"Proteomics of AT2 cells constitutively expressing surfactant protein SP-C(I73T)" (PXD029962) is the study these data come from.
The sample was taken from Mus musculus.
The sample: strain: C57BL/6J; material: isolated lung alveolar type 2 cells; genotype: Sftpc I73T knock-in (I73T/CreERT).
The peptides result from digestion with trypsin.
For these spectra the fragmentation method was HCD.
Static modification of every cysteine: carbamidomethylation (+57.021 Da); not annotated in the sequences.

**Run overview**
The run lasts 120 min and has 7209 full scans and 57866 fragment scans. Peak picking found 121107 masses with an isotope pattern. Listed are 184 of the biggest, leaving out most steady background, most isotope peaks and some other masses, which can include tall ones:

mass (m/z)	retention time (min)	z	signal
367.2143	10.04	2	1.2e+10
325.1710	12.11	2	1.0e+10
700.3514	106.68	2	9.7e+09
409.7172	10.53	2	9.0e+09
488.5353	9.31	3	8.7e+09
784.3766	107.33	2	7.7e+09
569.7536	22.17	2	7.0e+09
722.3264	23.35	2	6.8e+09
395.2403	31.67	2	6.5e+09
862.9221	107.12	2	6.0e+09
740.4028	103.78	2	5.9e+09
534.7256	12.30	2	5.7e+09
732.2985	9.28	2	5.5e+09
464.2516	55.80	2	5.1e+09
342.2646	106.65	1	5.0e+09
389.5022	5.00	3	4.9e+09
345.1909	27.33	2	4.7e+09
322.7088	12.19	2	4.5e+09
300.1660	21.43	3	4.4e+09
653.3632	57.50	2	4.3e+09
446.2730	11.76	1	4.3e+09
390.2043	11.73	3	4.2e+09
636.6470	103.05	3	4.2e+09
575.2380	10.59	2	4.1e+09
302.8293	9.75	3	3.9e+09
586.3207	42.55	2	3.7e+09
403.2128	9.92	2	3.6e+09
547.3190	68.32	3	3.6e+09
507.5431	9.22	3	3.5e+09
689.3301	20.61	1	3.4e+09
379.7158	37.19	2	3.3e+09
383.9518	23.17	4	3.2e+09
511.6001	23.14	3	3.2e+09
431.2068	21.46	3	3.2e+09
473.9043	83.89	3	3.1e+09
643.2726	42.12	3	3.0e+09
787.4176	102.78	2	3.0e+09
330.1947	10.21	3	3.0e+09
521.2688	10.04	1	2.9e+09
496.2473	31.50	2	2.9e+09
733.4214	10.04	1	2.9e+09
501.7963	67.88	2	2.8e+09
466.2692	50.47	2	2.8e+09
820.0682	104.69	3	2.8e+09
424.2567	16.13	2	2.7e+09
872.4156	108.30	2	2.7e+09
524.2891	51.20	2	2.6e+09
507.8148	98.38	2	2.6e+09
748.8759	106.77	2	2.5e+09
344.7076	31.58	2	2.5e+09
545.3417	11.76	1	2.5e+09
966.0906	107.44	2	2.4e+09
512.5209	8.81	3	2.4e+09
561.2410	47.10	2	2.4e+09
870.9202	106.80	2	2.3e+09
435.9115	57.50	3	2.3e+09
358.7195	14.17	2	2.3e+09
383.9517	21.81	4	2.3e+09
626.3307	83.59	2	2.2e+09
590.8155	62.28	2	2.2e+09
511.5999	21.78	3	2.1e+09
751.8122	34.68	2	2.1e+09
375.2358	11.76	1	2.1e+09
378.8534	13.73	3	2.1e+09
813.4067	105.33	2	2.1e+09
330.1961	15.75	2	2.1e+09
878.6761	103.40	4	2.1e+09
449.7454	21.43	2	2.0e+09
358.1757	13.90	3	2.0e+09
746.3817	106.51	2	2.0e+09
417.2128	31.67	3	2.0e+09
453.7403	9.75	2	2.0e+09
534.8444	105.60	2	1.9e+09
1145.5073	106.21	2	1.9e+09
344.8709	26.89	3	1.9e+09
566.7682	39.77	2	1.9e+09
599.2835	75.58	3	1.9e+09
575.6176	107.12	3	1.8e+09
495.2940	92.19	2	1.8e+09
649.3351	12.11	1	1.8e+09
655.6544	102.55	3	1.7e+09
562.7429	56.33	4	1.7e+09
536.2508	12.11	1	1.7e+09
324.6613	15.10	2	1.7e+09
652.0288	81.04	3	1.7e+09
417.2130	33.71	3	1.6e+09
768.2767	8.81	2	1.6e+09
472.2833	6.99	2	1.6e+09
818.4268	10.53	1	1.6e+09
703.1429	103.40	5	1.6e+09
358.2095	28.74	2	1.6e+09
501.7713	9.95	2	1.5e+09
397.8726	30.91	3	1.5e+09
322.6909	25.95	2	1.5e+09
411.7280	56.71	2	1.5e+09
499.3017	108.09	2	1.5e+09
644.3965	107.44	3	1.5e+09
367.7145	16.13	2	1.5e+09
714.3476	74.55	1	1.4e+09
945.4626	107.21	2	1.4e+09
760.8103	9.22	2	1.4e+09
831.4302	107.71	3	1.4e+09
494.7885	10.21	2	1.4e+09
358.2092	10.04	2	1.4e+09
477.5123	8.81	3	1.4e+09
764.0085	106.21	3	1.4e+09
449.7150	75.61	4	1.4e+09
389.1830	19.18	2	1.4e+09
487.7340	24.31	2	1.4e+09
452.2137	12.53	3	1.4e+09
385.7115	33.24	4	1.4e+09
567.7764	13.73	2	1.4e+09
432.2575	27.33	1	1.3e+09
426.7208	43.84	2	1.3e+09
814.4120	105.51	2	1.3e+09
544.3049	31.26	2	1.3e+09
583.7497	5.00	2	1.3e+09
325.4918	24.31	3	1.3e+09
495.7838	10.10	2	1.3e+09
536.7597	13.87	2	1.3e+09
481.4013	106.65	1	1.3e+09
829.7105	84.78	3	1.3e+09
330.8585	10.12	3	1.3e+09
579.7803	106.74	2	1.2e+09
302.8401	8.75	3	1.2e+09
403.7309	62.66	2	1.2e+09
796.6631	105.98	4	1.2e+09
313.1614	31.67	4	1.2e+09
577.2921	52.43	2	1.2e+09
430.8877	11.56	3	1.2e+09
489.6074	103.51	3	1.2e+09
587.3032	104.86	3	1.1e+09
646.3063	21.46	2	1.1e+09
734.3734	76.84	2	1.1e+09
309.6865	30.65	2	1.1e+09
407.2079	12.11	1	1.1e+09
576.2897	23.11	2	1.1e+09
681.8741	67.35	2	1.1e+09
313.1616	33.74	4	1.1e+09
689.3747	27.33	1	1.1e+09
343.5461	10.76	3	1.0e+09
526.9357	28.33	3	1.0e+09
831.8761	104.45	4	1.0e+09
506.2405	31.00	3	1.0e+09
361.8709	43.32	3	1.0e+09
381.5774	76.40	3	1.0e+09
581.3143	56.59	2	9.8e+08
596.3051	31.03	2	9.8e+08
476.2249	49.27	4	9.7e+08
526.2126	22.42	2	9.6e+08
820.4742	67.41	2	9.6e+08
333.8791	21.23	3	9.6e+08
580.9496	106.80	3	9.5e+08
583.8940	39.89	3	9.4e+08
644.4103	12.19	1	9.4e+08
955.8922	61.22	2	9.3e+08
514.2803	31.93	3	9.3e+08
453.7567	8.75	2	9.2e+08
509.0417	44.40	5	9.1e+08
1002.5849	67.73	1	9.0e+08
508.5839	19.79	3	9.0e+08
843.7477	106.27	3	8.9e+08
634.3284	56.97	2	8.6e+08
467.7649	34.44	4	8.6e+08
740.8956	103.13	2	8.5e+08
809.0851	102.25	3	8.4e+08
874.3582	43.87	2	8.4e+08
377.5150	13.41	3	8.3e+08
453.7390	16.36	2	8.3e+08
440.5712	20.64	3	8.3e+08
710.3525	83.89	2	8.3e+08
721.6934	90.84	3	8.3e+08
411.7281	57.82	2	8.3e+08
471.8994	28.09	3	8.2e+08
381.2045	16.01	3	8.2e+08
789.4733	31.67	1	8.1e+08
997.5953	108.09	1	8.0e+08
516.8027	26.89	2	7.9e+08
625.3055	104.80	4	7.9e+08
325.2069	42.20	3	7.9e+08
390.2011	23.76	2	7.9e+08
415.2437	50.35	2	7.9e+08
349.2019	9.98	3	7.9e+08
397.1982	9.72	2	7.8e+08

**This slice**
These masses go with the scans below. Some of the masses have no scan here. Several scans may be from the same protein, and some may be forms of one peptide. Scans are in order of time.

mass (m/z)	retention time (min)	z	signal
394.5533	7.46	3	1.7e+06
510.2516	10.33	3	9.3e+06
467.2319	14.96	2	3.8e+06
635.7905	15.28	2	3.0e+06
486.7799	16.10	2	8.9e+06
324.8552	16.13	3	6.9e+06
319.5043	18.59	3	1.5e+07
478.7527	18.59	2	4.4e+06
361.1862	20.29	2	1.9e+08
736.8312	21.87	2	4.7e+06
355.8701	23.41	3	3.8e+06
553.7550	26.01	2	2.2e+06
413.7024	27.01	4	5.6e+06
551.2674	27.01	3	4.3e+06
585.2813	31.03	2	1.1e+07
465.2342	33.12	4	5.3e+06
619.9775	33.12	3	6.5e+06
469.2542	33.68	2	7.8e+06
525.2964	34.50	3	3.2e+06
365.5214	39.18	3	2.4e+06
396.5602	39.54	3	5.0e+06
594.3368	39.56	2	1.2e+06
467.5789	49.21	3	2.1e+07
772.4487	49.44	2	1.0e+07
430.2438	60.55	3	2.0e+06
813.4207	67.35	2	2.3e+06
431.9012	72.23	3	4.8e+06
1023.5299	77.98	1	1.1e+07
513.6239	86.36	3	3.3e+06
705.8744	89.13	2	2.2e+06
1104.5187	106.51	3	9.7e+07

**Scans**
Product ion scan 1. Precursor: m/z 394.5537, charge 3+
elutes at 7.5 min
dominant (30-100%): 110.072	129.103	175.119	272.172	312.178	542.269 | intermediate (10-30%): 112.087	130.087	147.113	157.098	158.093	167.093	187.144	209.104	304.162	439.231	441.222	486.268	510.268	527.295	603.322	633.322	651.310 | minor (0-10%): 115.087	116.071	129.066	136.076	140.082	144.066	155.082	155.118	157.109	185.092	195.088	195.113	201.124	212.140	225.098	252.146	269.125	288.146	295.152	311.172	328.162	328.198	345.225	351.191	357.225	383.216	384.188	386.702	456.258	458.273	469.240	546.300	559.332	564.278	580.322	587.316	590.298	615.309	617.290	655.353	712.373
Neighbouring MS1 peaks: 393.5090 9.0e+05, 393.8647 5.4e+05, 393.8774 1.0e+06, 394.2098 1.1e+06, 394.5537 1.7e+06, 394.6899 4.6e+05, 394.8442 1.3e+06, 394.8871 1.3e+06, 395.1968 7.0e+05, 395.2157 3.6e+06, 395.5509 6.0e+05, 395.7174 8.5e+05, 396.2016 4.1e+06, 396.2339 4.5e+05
Assigned peaks: 110.072 is imm H, 112.087 is imm R-17, 157.109 is y1-18, 158.093 is y1-17, 175.119 is y1, 295.152 is y2-17, 311.172 is b3-17, 312.178 is y2, 328.162 is internal AQQ, 328.198 is b3, 439.231 is b4-17, 441.222 is y3, 456.258 is b4, 510.268 is b5-17, 527.295 is b5, 542.269 is y4, 655.353 is y5
Call: KAQQAITEHR (prob. 0.99)
Protein: Small ribosomal subunit protein mS26 (Mrps26, Q80ZS3)

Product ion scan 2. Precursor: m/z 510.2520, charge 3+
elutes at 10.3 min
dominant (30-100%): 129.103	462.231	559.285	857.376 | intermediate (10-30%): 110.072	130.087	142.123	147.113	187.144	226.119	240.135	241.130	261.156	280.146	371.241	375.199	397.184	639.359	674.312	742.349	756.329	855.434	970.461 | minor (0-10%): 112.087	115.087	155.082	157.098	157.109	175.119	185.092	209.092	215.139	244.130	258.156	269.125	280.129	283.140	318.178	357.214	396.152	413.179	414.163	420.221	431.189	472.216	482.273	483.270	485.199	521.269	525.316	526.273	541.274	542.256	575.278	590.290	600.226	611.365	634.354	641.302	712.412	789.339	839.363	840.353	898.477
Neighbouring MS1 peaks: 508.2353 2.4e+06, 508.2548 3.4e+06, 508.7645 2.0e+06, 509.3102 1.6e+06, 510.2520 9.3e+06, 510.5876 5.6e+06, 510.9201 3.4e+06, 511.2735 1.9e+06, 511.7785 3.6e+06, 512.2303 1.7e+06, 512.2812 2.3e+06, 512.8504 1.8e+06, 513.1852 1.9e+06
Assigned peaks: 112.087 is imm R-17, 129.103 is y1-18, 130.087 is y1-17, 147.113 is y1, 155.082 is internal PG, 157.098 is internal PS-28, 185.092 is internal PS, 187.144 is a2, 215.139 is b2, 244.130 is y2-17, 258.156 is internal TR, 261.156 is y2, 269.125 is internal PGN, 280.146 is y6^2+, 318.178 is y3, 371.241 is b3, 375.199 is y4, 413.179 is internal PSGGN, 462.231 is y5, 485.199 is internal PGNTD, 525.316 is b5, 541.274 is y6-18, 542.256 is y6-17, 559.285 is y6, 600.226 is internal PGNTDD, 611.365 is a6, 639.359 is b6, 674.312 is y7, 789.339 is y8, 855.434 is b8, 970.461 is b9
Call: ITRPGNTDDPSGGNK (prob. 0.99)
Protein: Heterogeneous nuclear ribonucleoprotein L-like (Hnrnpll, Q921F4)

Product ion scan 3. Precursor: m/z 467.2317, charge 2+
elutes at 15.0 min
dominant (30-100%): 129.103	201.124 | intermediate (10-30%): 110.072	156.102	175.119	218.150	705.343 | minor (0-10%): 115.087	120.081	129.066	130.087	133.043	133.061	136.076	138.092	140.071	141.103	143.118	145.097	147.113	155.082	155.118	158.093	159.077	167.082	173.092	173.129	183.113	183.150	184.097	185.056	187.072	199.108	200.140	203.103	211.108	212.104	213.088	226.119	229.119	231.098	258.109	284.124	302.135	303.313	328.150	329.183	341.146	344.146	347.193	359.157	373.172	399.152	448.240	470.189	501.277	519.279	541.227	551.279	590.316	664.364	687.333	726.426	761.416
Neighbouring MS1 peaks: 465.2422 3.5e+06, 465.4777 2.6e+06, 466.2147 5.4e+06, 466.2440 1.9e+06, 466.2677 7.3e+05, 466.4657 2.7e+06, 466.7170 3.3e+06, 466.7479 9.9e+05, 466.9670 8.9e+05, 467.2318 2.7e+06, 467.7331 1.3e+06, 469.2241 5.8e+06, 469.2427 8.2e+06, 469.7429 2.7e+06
Assigned peaks: 129.103 is y1-18, 130.087 is y1-17, 145.097 is internal AT-28, 147.113 is y1, 155.082 is internal AT-18, 159.077 is internal DA-28, 173.092 is internal AT, 187.072 is internal DA, 200.140 is y2-18, 201.124 is a2, 203.103 is internal TE-28, 211.108 is b2-18, 213.088 is internal TE-18, 218.150 is y2, 229.119 is b2, 231.098 is internal TE, 258.109 is internal DAA, 284.124 is internal ATE-18, 302.135 is internal ATE, 329.183 is y3-18, 344.146 is b3, 347.193 is y3, 359.157 is internal DAAT, 373.172 is internal AATE, 448.240 is y4, 519.279 is y5, 590.316 is y6, 687.333 is y7-18, 705.343 is y7
Call: DIDAATEAK (prob. 0.99)
Protein: Oxysterol-binding protein-related protein 9 (Osbpl9, A2A8Z1)

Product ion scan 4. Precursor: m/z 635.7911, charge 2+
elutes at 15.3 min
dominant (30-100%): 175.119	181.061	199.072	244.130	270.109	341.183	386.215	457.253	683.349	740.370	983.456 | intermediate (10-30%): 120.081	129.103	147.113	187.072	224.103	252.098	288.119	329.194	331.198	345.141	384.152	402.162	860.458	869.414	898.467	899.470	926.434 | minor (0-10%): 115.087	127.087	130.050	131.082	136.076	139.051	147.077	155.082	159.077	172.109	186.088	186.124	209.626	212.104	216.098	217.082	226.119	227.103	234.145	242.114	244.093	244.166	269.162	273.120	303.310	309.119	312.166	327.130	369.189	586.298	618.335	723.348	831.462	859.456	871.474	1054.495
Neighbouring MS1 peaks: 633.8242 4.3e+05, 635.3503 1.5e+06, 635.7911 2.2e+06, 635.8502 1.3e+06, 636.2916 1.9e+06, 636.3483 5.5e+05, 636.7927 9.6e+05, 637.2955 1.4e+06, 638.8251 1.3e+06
Assigned peaks: 127.087 is internal GP-28, 130.050 is b1, 131.082 is internal SA-28, 155.082 is internal GP, 159.077 is internal SA, 175.119 is y1, 186.088 is internal AGG, 187.072 is internal GE, 199.072 is b2-18, 212.104 is internal GPG, 216.098 is internal SAG, 217.082 is b2, 226.119 is internal AGP, 227.103 is internal PE, 244.093 is internal GGE, 270.109 is b3-18, 273.120 is internal SAGG, 288.119 is b3, 312.166 is y3-17, 327.130 is b4-18, 329.194 is y3, 345.141 is b4, 369.189 is y4-17, 384.152 is b5-18, 386.215 is y4, 402.162 is b5, 457.253 is y5, 586.298 is y6, 683.349 is y7, 723.348 is y8-17, 740.370 is y8, 869.414 is y9, 926.434 is y10, 983.456 is y11, 1054.495 is y12
Call: [Acetyl]-SSAGGEGPEAGPGR (prob. 0.99)
Protein: Extended synaptotagmin-2 (Esyt2, Q3TZZ7)

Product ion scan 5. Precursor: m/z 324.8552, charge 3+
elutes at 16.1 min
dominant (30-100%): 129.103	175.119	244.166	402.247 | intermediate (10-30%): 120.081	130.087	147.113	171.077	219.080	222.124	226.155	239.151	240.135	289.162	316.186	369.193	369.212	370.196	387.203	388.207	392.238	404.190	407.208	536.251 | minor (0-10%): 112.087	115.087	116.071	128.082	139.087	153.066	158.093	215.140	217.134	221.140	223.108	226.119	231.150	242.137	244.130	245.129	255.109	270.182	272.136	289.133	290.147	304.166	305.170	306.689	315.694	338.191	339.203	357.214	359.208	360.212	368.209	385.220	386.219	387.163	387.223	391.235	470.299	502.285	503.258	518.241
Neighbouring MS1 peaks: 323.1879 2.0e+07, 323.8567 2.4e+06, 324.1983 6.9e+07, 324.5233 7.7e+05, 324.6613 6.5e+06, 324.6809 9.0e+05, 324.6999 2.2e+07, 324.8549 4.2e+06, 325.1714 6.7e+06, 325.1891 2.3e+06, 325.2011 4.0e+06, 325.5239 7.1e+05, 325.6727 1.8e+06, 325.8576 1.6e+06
Assigned peaks: 112.087 is imm R-17, 158.093 is y1-17, 175.119 is y1, 226.119 is b2-18, 244.130 is b2, 272.136 is y2-18, 290.147 is y2, 339.203 is b3-18, 357.214 is b3, 387.163 is y3-17, 404.190 is y3, 470.299 is b4, 503.258 is y4
Call: DKIIVNDR (prob. 0.99)
Protein: RNA-splicing ligase RtcB homolog (Rtcb, Q99LF4)

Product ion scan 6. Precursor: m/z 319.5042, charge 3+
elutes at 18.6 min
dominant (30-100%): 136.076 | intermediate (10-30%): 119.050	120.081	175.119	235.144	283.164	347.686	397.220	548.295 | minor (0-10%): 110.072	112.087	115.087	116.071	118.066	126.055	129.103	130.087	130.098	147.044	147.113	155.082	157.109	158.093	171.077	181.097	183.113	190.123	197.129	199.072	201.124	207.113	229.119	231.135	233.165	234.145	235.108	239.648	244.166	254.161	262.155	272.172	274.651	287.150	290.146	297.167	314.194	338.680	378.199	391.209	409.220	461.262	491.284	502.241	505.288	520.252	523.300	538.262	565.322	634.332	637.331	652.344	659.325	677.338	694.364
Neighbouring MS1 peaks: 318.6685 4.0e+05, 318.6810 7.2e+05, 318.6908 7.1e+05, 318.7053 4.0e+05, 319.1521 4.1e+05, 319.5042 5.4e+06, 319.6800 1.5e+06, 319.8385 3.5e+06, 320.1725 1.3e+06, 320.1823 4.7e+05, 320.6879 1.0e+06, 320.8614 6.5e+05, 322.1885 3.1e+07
Assigned peaks: 112.087 is imm R-17, 120.081 is imm F, 136.076 is imm Y, 157.109 is y1-18, 158.093 is y1-17, 175.119 is y1, 201.124 is internal VE-28, 207.113 is internal SF-28, 229.119 is internal VE, 231.135 is y3-17^2+, 235.108 is internal SF, 235.144 is a2, 239.648 is y3^2+, 274.651 is y4-17^2+, 283.164 is y4^2+, 314.194 is y2-17, 338.680 is y5-18^2+, 347.686 is y5^2+, 391.209 is internal SFR, 397.220 is y6^2+, 461.262 is y3-17, 520.252 is internal ESFR, 548.295 is y4-17, 565.322 is y4, 677.338 is y5-17, 694.364 is y5
Call: YVESFRR (prob. 0.99)
Protein: Histamine N-methyltransferase (Hnmt, Q91VF2)

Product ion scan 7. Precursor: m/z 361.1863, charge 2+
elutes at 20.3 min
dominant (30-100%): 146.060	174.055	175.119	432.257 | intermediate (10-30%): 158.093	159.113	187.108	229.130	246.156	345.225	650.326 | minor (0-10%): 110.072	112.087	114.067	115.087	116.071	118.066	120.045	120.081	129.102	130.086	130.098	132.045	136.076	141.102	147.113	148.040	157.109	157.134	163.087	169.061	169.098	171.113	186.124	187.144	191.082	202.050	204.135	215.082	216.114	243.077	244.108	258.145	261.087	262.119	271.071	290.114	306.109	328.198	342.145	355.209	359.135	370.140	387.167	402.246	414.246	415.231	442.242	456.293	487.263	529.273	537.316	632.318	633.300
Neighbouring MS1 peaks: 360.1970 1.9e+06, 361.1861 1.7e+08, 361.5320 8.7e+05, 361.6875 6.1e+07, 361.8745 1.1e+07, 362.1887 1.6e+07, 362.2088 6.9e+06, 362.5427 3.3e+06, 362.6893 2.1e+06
Assigned peaks: -
Call: unidentified

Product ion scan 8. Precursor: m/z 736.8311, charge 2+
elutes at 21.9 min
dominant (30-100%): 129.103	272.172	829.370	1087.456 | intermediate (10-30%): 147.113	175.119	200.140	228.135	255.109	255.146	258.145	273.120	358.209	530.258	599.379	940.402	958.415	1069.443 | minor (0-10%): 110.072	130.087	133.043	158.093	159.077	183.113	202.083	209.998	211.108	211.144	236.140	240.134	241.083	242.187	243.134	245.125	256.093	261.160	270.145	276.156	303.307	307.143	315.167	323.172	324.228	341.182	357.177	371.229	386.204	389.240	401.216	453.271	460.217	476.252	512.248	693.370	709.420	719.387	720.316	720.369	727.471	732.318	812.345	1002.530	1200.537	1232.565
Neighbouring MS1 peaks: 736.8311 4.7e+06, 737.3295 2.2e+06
Assigned peaks: 158.093 is y1-17, 159.077 is b2, 175.119 is y1, 200.140 is internal NI-28, 202.083 is internal SN, 228.135 is internal NI, 243.134 is internal IE, 245.125 is a3, 255.109 is b3-18, 255.146 is y2-17, 256.093 is b3-17, 272.172 is y2, 273.120 is b3, 315.167 is internal SNI, 357.177 is internal NIE, 358.209 is a4, 386.204 is b4, 401.216 is y3, 512.248 is y4-18, 530.258 is y4, 732.318 is y6, 812.345 is y7-17, 829.370 is y7, 940.402 is y8-18, 958.415 is y8, 1069.443 is y9-18, 1087.456 is y9, 1200.537 is y10
Call: ASNIEEPSDEEPR (prob. 0.99)
Protein: UBX domain-containing protein 10 (Ubxn10, Q8BG34)

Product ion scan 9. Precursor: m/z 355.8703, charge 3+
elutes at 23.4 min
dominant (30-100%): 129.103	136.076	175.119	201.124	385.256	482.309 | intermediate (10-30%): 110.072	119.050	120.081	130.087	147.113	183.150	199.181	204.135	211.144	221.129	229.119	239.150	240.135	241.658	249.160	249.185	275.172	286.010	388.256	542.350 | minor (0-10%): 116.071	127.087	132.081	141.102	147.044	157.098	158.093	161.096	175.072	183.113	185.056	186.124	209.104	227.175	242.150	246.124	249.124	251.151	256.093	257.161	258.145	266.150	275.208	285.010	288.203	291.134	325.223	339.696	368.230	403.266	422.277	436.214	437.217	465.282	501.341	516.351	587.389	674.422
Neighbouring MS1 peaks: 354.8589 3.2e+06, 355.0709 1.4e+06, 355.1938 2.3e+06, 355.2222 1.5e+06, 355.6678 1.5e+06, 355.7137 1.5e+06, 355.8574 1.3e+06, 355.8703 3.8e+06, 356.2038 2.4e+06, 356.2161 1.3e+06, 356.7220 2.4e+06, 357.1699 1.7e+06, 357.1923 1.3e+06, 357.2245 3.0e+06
Assigned peaks: 129.103 is y1-18, 130.087 is y1-17, 136.076 is imm Y, 147.113 is y1, 249.160 is a2, 275.208 is y2, 385.256 is y3-18, 403.266 is y3, 516.351 is y4, 587.389 is y5, 674.422 is y6
Call: YLDSALQKK (prob. 0.99)
Protein: Chloride intracellular channel protein 3 (Clic3, Q9D7P7)

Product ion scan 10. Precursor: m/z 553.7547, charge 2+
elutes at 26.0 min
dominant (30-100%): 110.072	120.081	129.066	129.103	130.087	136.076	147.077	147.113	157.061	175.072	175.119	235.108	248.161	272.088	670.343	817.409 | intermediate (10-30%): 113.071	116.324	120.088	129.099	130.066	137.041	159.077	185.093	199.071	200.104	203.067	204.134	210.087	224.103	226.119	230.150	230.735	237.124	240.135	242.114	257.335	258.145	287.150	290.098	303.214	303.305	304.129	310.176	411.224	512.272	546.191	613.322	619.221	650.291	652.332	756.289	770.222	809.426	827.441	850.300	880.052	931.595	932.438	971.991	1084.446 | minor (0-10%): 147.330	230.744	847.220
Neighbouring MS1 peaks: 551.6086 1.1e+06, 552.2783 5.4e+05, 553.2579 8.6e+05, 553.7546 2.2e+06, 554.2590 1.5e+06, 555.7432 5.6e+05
Assigned peaks: 120.081 is imm F, 129.103 is y1-18, 130.087 is y1-17, 136.076 is imm Y, 147.077 is a2, 147.113 is y1, 157.061 is b2-18, 159.077 is internal GT, 175.072 is b2, 203.067 is internal SD, 230.150 is y2-18, 248.161 is y2, 272.088 is b3-18, 290.098 is b3, 411.224 is y3, 512.272 is y4, 613.322 is y5, 652.332 is y6-18, 670.343 is y6, 817.409 is y7, 932.438 is y8
Call: SSDFGTTYTK (prob. 0.99)
Protein: VPS10 domain-containing receptor SorCS2 (Sorcs2, Q9EPR5)

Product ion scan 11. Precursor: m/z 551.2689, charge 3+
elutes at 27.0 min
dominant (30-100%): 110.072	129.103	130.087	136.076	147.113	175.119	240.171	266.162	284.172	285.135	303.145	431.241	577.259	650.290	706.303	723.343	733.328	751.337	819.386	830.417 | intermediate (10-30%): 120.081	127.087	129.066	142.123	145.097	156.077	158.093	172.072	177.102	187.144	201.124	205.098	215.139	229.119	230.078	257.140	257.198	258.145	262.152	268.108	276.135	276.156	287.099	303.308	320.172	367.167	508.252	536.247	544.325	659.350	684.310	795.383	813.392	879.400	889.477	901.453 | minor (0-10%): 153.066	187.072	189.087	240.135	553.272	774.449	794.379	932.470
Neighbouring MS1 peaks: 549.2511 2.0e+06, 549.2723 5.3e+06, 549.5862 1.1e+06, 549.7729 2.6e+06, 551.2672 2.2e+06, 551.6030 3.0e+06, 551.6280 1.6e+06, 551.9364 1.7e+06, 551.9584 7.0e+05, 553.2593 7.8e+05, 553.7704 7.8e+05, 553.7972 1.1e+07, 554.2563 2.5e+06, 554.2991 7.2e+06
Assigned peaks: 110.072 is imm H, 120.081 is imm F, 129.066 is internal AG, 129.103 is y1-18, 130.087 is y1-17, 136.076 is imm Y, 147.113 is y1, 172.072 is internal GN, 201.124 is internal DI-28, 229.119 is internal DI, 230.078 is internal ND, 257.140 is internal FH-28, 266.162 is y2-18, 284.172 is y2, 285.135 is internal FH, 287.099 is internal GND, 303.145 is b2-17, 320.172 is b2, 367.167 is b6-18^2+, 431.241 is y3, 508.252 is a4, 536.247 is b4, 544.325 is y4, 650.290 is b5, 659.350 is y5, 723.343 is a6, 733.328 is b6-18, 751.337 is b6, 813.392 is y7-17, 830.417 is y7, 879.400 is b8, 901.453 is y8
Call: YRESNTAGNDIFHK (prob. 0.99)
Protein: Chloride intracellular channel protein 3 (Clic3, Q9D7P7)

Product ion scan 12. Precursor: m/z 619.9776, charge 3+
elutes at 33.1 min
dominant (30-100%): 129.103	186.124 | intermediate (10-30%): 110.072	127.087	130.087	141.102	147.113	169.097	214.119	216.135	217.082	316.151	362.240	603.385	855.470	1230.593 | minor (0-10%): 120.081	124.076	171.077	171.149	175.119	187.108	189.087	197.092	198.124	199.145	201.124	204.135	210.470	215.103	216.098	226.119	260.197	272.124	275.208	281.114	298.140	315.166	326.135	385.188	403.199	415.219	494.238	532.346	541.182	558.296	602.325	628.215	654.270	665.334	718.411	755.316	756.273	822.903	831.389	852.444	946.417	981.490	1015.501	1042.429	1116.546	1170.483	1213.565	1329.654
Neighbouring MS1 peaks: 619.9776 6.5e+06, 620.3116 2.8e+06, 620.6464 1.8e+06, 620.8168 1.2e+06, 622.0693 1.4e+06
Assigned peaks: 110.072 is imm H, 129.103 is y1-18, 130.087 is y1-17, 147.113 is y1, 171.149 is internal VV-28, 186.124 is a2, 187.108 is internal DV-28, 189.087 is internal TD-28, 197.092 is b2-17, 198.124 is internal SK-18, 199.145 is internal VV, 201.124 is internal VT, 214.119 is b2, 215.103 is internal DV, 216.098 is internal NT, 216.135 is internal SK, 217.082 is internal TD, 275.208 is y2, 298.140 is b3-17, 315.166 is b3, 316.151 is internal VTD, 362.240 is y3, 415.219 is internal VTDV, 532.346 is y5, 603.385 is y6, 665.334 is y12^2+, 718.411 is y7, 822.903 is y15^2+, 855.470 is y8, 1015.501 is y9, 1116.546 is y10, 1213.565 is y11-17, 1230.593 is y11, 1329.654 is y12
Call: NVTDVVNTCHDAGISKK (prob. 0.99)
Protein: RNA-splicing ligase RtcB homolog (Rtcb, Q99LF4)

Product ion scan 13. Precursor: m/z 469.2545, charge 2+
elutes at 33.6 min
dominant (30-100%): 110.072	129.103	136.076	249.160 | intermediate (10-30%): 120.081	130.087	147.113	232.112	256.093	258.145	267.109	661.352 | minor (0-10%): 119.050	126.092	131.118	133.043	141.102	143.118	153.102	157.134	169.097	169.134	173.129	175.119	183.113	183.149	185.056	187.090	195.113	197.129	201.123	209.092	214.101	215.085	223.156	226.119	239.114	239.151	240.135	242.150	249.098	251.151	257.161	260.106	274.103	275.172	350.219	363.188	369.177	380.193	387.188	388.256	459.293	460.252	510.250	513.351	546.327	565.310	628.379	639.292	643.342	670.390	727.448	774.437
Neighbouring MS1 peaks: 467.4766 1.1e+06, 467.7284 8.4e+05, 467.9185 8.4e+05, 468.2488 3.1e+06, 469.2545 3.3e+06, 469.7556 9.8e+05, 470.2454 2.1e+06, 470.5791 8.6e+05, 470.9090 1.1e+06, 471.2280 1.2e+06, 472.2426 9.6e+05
Compared with scan 9, the neutral mass is about 128.09 Da lighter. Recurring here: that scan's y1. Shifted by that mass: scan 9's y3 to 275.172 (y2 here), y4 to 388.256 (y3 here), y5 to 459.293 (y4 here), y6 to 546.327 (y5 here).
Assigned peaks: 129.103 is y1-18, 130.087 is y1-17, 136.076 is imm Y, 147.113 is y1, 249.160 is a2, 256.093 is internal DSA-18, 257.161 is y2-18, 258.145 is y2-17, 274.103 is internal DSA, 275.172 is y2, 387.188 is internal LDSA, 388.256 is y3, 459.293 is y4, 460.252 is p-18^2+, 546.327 is y5, 643.342 is y6-18, 661.352 is y6, 774.437 is y7
Call: YLDSALQK (prob. 0.99)
Protein: Chloride intracellular channel protein 3 (Clic3, Q9D7P7)

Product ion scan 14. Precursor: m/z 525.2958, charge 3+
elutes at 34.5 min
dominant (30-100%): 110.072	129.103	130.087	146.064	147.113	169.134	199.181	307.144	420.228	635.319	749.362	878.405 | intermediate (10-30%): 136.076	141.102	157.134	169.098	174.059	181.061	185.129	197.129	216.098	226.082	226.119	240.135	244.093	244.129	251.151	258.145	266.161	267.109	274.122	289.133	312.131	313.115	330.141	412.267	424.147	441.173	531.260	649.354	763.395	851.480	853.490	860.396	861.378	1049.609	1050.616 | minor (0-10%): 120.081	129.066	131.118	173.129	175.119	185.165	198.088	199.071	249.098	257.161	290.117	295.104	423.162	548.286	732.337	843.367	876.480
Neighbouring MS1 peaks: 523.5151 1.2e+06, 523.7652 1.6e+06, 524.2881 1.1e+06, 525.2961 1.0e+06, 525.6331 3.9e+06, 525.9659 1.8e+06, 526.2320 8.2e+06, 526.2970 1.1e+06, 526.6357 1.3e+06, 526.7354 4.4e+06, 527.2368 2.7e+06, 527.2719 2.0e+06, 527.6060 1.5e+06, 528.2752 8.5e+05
Assigned peaks: 110.072 is imm H, 129.103 is y1-18, 130.087 is y1-17, 147.113 is y1, 157.134 is a2, 185.129 is b2, 412.267 is y3, 853.490 is y7, 1049.609 is y9, 1050.616 is y9 isotope
Call: LAGDPAPVVNDIHKK (prob. 0.90)
Protein: Dystroglycan 1 (Dag1, Q62165)

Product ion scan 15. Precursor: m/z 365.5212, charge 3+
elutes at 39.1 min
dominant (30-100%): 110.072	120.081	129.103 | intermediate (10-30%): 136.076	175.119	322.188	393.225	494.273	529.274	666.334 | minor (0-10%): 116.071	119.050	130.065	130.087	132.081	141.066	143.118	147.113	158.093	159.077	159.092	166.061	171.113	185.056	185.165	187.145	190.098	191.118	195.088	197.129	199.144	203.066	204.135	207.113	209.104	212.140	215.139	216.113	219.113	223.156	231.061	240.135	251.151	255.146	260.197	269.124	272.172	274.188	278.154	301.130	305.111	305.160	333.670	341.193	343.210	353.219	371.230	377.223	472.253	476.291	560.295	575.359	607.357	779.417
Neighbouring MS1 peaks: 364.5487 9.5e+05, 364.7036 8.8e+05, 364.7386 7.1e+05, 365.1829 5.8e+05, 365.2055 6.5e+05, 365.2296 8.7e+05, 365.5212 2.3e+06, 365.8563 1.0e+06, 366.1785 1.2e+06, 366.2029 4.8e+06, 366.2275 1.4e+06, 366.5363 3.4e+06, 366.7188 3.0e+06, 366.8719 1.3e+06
Assigned peaks: 120.081 is imm F, 158.093 is y1-17, 175.119 is y1, 203.066 is a2, 231.061 is b2, 305.160 is y2-17, 322.188 is y2, 353.219 is internal EKL-18, 371.230 is internal EKL, 393.225 is y3, 494.273 is y4, 607.357 is y5
Call: DDEKLTAFR (prob. 0.99)
Protein: NADH dehydrogenase [ubiquinone] 1 beta subcomplex subunit 1 (Ndufb1, P0DN34)
Further peaks fit a co-eluting peptide: FAVLHGEAPR (3+, m/z 366.20): 219.113 is b2, 272.172 is y2, 343.210 is y3, 472.253 is y4, 529.274 is y5, 666.334 is y6, 779.417 is y7

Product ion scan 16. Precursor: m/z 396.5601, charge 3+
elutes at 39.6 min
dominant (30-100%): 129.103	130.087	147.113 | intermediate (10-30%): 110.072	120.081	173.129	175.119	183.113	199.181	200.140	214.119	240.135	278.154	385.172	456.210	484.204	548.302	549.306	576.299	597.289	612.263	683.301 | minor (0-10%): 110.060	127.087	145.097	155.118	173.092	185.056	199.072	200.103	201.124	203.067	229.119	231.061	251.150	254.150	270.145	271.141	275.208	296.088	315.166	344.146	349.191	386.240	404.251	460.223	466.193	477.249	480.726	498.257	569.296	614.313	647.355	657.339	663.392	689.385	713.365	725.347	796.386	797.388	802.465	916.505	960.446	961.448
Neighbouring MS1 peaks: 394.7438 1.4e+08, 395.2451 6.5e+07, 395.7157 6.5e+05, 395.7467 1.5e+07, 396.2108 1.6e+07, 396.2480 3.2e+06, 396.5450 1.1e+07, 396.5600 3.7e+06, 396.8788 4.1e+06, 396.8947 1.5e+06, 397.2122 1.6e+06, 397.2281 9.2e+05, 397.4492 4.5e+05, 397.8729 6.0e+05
Assigned peaks: 129.103 is y1-18, 130.087 is y1-17, 145.097 is a2, 147.113 is y1, 173.092 is b2, 254.150 is b3-18, 275.208 is y2, 315.166 is internal TVN, 386.240 is y3-18, 404.251 is y3, 576.299 is y5, 689.385 is y6, 802.465 is y7, 916.505 is y8
Call: ATVNLLGDEKK (prob. 0.99)
Protein: Receptor expression-enhancing protein (Reep5, G3X8R0)

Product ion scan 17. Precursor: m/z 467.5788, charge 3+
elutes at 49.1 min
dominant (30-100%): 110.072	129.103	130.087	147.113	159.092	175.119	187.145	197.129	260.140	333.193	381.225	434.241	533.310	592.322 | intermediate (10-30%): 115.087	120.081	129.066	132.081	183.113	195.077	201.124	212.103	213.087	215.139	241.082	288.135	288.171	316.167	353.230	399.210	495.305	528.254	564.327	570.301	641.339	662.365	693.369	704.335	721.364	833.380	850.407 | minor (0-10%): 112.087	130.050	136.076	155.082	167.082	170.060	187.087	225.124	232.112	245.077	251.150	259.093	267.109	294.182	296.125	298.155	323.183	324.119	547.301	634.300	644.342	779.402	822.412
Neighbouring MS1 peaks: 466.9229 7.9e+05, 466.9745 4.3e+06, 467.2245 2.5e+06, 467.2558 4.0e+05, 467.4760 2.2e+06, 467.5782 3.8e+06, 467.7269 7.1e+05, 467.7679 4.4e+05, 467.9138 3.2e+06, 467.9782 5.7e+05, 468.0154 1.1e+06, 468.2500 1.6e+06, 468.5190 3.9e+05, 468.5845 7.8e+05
Assigned peaks: 112.087 is imm R-17, 129.103 is y1-18, 130.087 is y1-17, 147.113 is y1, 159.092 is imm W, 183.113 is internal VT-18, 201.124 is internal VT, 212.103 is internal PN, 215.139 is a2, 225.124 is b2-18, 241.082 is internal EE-18, 259.093 is internal EE, 260.140 is internal TW-28, 288.135 is internal TW, 316.167 is y2-17, 333.193 is y2, 381.225 is b3-18, 434.241 is y3, 533.310 is y4, 592.322 is b5-18, 644.342 is y5-18, 721.364 is b6-18, 850.407 is b7-18
Call: ELRPNEEVTWK (prob. 0.90)
Protein: NADH dehydrogenase [ubiquinone] 1 beta subcomplex subunit 1 (Ndufb1, P0DN34)

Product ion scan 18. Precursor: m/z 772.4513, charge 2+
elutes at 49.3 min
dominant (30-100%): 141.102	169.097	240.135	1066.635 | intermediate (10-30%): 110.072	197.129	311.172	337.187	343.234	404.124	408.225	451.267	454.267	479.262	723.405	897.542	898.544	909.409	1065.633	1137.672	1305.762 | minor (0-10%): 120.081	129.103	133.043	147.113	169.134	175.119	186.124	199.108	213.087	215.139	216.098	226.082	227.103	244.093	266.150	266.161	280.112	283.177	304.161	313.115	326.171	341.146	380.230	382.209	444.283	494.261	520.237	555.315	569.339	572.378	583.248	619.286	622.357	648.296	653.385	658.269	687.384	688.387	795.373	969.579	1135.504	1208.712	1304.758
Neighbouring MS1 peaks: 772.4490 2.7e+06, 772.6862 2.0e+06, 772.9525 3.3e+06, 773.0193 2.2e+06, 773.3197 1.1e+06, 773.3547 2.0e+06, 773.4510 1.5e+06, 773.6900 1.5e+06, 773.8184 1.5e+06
Assigned peaks: 129.103 is y1-18, 141.102 is a2, 147.113 is y1, 169.097 is b2, 169.134 is internal PV-28, 197.129 is internal PV, 199.108 is internal TP, 240.135 is b3, 266.150 is internal PAP, 311.172 is internal AAPA, 326.171 is internal PVE, 337.187 is b4, 343.234 is y3, 380.230 is a5, 408.225 is b5, 444.283 is y4, 451.267 is a6, 454.267 is internal PVEK, 479.262 is b6, 494.261 is internal PAPVE, 555.315 is internal PVEKT, 572.378 is y5, 622.357 is internal PAPVEK, 897.542 is y8, 1065.633 is y10, 1304.758 is y13
Call: PAAPAAPAPVEKTPVK (prob. 0.99)
Protein: Histone H1.3 (H1-3, P43277)

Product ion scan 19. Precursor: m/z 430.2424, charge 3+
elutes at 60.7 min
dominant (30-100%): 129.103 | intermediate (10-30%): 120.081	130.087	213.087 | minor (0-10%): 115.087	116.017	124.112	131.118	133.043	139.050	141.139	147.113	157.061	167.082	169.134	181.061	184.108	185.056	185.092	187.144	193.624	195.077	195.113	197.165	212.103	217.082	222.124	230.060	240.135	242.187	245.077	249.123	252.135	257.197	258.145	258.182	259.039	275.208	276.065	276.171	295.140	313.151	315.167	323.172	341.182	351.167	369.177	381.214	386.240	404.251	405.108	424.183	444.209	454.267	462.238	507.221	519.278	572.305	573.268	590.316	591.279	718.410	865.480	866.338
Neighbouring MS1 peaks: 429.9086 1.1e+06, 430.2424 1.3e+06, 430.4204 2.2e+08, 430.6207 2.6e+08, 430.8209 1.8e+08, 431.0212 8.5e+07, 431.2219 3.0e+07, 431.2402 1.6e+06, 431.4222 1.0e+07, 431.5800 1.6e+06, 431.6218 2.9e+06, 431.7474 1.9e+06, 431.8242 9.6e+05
Assigned peaks: 129.103 is b2^2+, 130.087 is y1-17, 147.113 is y1, 193.624 is b3^2+, 257.197 is b2, 258.145 is b4^2+, 386.240 is b3, 444.209 is internal KEEG, 572.305 is b5
Call: KKEEGILSQEK (prob. 0.85); else other (prob. 0.15)
Protein: Predicted gene 9602 (Gm9602, L7N276)

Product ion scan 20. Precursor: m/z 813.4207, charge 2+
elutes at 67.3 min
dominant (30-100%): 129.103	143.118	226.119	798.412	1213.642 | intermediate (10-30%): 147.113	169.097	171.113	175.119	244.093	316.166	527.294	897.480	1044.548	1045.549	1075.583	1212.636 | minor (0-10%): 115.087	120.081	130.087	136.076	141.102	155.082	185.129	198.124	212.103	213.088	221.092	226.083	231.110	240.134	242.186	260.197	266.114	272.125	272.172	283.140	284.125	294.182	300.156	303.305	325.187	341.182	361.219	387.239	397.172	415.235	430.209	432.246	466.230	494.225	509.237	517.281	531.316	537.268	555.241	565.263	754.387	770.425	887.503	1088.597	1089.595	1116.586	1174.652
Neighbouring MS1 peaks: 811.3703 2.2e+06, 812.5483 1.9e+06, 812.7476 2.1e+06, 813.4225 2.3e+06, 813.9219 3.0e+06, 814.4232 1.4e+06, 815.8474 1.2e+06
Assigned peaks: 120.081 is imm F, 143.118 is a2, 171.113 is b2, 175.119 is y1, 272.125 is internal PSS, 272.172 is y2, 283.140 is internal NPA, 300.156 is b3, 316.166 is internal PAF, 397.172 is b4-17, 415.235 is internal PAFV, 430.209 is internal NPAF, 494.225 is b5-17, 527.294 is y5, 565.263 is b6-17, 798.412 is y8, 897.480 is y9, 1044.548 is y10, 1212.636 is y12
Call: GIENPAFVPSSPGTPR (prob. 0.99)
Protein: Solute carrier organic anion transporter family member 4C1 (Slco4c1, Q8BGD4)

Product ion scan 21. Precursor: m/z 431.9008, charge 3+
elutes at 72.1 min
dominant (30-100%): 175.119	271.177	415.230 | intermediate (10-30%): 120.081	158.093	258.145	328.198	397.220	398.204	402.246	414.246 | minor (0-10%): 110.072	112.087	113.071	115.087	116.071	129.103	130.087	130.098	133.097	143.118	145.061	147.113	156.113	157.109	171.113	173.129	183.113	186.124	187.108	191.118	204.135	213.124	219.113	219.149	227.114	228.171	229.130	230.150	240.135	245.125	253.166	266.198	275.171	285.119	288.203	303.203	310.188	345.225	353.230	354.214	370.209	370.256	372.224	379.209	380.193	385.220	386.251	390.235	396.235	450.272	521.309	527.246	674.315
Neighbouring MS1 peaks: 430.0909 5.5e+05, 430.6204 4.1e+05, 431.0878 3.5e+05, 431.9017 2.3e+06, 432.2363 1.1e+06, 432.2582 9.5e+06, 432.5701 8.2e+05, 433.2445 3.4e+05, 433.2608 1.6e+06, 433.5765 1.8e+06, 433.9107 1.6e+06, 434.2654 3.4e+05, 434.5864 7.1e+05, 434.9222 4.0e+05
Assigned peaks: -
Call: no peptide assigned

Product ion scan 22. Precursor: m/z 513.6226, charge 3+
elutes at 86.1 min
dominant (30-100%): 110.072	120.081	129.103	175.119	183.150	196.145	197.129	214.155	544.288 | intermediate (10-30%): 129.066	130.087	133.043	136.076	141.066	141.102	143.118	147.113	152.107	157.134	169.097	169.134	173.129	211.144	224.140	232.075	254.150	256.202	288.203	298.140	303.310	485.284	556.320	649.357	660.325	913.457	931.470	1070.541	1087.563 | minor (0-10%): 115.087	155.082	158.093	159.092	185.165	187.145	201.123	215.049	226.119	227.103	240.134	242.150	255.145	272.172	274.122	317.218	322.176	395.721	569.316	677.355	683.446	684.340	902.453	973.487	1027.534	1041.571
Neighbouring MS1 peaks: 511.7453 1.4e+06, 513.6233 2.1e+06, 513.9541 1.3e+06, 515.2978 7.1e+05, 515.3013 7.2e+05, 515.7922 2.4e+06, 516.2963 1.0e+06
Assigned peaks: 133.043 is imm C(cam), 158.093 is y1-17, 175.119 is y1, 214.155 is a2, 224.140 is b2-18, 242.150 is b2, 298.140 is internal PAE, 322.176 is b3-17, 395.721 is y6^2+, 544.288 is y9^2+, 649.357 is y11^2+, 660.325 is y5-17, 677.355 is y5, 902.453 is y7-17, 973.487 is y8-17, 1070.541 is y9-17, 1087.563 is y9
Call: QLPIPAELSCVRR (prob. 0.90)
Protein: Chloride intracellular channel protein 3 (Clic3, Q9D7P7)

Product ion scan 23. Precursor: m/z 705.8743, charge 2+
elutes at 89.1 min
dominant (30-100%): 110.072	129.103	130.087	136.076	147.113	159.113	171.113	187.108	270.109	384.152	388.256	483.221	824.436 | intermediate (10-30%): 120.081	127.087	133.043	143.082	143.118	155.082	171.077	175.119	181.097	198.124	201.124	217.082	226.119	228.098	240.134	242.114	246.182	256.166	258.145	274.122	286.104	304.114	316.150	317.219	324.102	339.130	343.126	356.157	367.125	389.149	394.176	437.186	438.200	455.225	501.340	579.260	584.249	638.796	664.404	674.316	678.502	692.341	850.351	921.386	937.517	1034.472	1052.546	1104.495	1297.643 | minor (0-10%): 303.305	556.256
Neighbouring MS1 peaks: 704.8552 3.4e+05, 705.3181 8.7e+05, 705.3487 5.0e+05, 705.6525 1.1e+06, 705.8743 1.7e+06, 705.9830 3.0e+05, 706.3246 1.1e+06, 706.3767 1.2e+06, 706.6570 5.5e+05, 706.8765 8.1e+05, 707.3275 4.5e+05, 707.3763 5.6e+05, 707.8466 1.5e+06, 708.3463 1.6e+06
Assigned peaks: 129.103 is y1-18, 130.087 is y1-17, 133.043 is imm C(cam), 136.076 is imm Y, 143.118 is a2, 147.113 is y1, 171.113 is b2, 240.134 is b3-18, 246.182 is y2, 256.166 is internal IAA, 258.145 is b3, 286.104 is internal STD-18, 304.114 is internal STD, 317.219 is y3, 388.256 is y4, 389.149 is internal DLC, 437.186 is internal LCY, 501.340 is y5, 664.404 is y6, 824.436 is y7, 937.517 is y8, 1052.546 is y9, 1297.643 is y12
Call: LGSTDLCYIAAVK (prob. 0.99)
Protein: Endoplasmic reticulum transmembrane helix translocase (Atp13a1, Q9EPE9)

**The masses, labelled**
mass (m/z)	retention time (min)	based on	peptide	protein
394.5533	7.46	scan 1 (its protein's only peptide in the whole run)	KAQQAITEHR	Mrps26 (rests on one peptide)
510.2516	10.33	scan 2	ITRPGNTDDPSGGNK	Hnrnpll
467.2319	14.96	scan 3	DIDAATEAK	Osbpl9
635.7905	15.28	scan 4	[Acetyl]-SSAGGEGPEAGPGR	Esyt2
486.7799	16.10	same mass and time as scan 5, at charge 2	DKIIVNDR	Rtcb
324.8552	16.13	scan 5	DKIIVNDR	Rtcb
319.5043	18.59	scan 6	YVESFRR	Hnmt
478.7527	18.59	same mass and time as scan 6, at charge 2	YVESFRR	Hnmt
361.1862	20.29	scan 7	unknown	-
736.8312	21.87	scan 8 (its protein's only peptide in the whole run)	ASNIEEPSDEEPR	Ubxn10 (rests on one peptide)
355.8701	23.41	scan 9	YLDSALQKK	Clic3
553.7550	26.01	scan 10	SSDFGTTYTK	Sorcs2
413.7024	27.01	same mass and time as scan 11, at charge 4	YRESNTAGNDIFHK	Clic3
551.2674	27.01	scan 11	YRESNTAGNDIFHK	Clic3
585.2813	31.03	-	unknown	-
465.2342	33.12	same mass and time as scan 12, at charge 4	NVTDVVNTCHDAGISKK	Rtcb
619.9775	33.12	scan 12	NVTDVVNTCHDAGISKK	Rtcb
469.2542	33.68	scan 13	YLDSALQK	Clic3
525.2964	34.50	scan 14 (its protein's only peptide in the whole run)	LAGDPAPVVNDIHKK	Dag1 (rests on one peptide)
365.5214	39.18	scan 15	DDEKLTAFR	Ndufb1
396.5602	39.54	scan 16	ATVNLLGDEKK	Reep5
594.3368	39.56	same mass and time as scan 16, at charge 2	ATVNLLGDEKK	Reep5
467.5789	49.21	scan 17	ELRPNEEVTWK	Ndufb1
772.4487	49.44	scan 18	PAAPAAPAPVEKTPVK	H1-3
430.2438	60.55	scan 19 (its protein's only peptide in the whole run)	KKEEGILSQEK	Predicted gene 9602 (L7N276) (rests on one peptide)
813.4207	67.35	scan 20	GIENPAFVPSSPGTPR	Slco4c1
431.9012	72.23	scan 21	unknown	-
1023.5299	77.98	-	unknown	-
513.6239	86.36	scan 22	QLPIPAELSCVRR	Clic3
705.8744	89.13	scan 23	LGSTDLCYIAAVK	Atp13a1
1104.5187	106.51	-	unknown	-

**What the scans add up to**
- Scans 5 and 12: 2 peptides of RNA-splicing ligase RtcB homolog (Rtcb, Q99LF4). These scans cover residues 284-291 and 477-493 of its 505 residues.
- Scans 9, 11, 13 and 22: 4 peptides of Chloride intracellular channel protein 3 (Clic3, Q9D7P7). These scans cover residues 99-112 and 193-214 of its 237 residues.
- Scans 15 and 17: 2 peptides of NADH dehydrogenase [ubiquinone] 1 beta subcomplex subunit 1 (Ndufb1, P0DN34). These scans cover residues 30-38 and 47-57 of its 57 residues.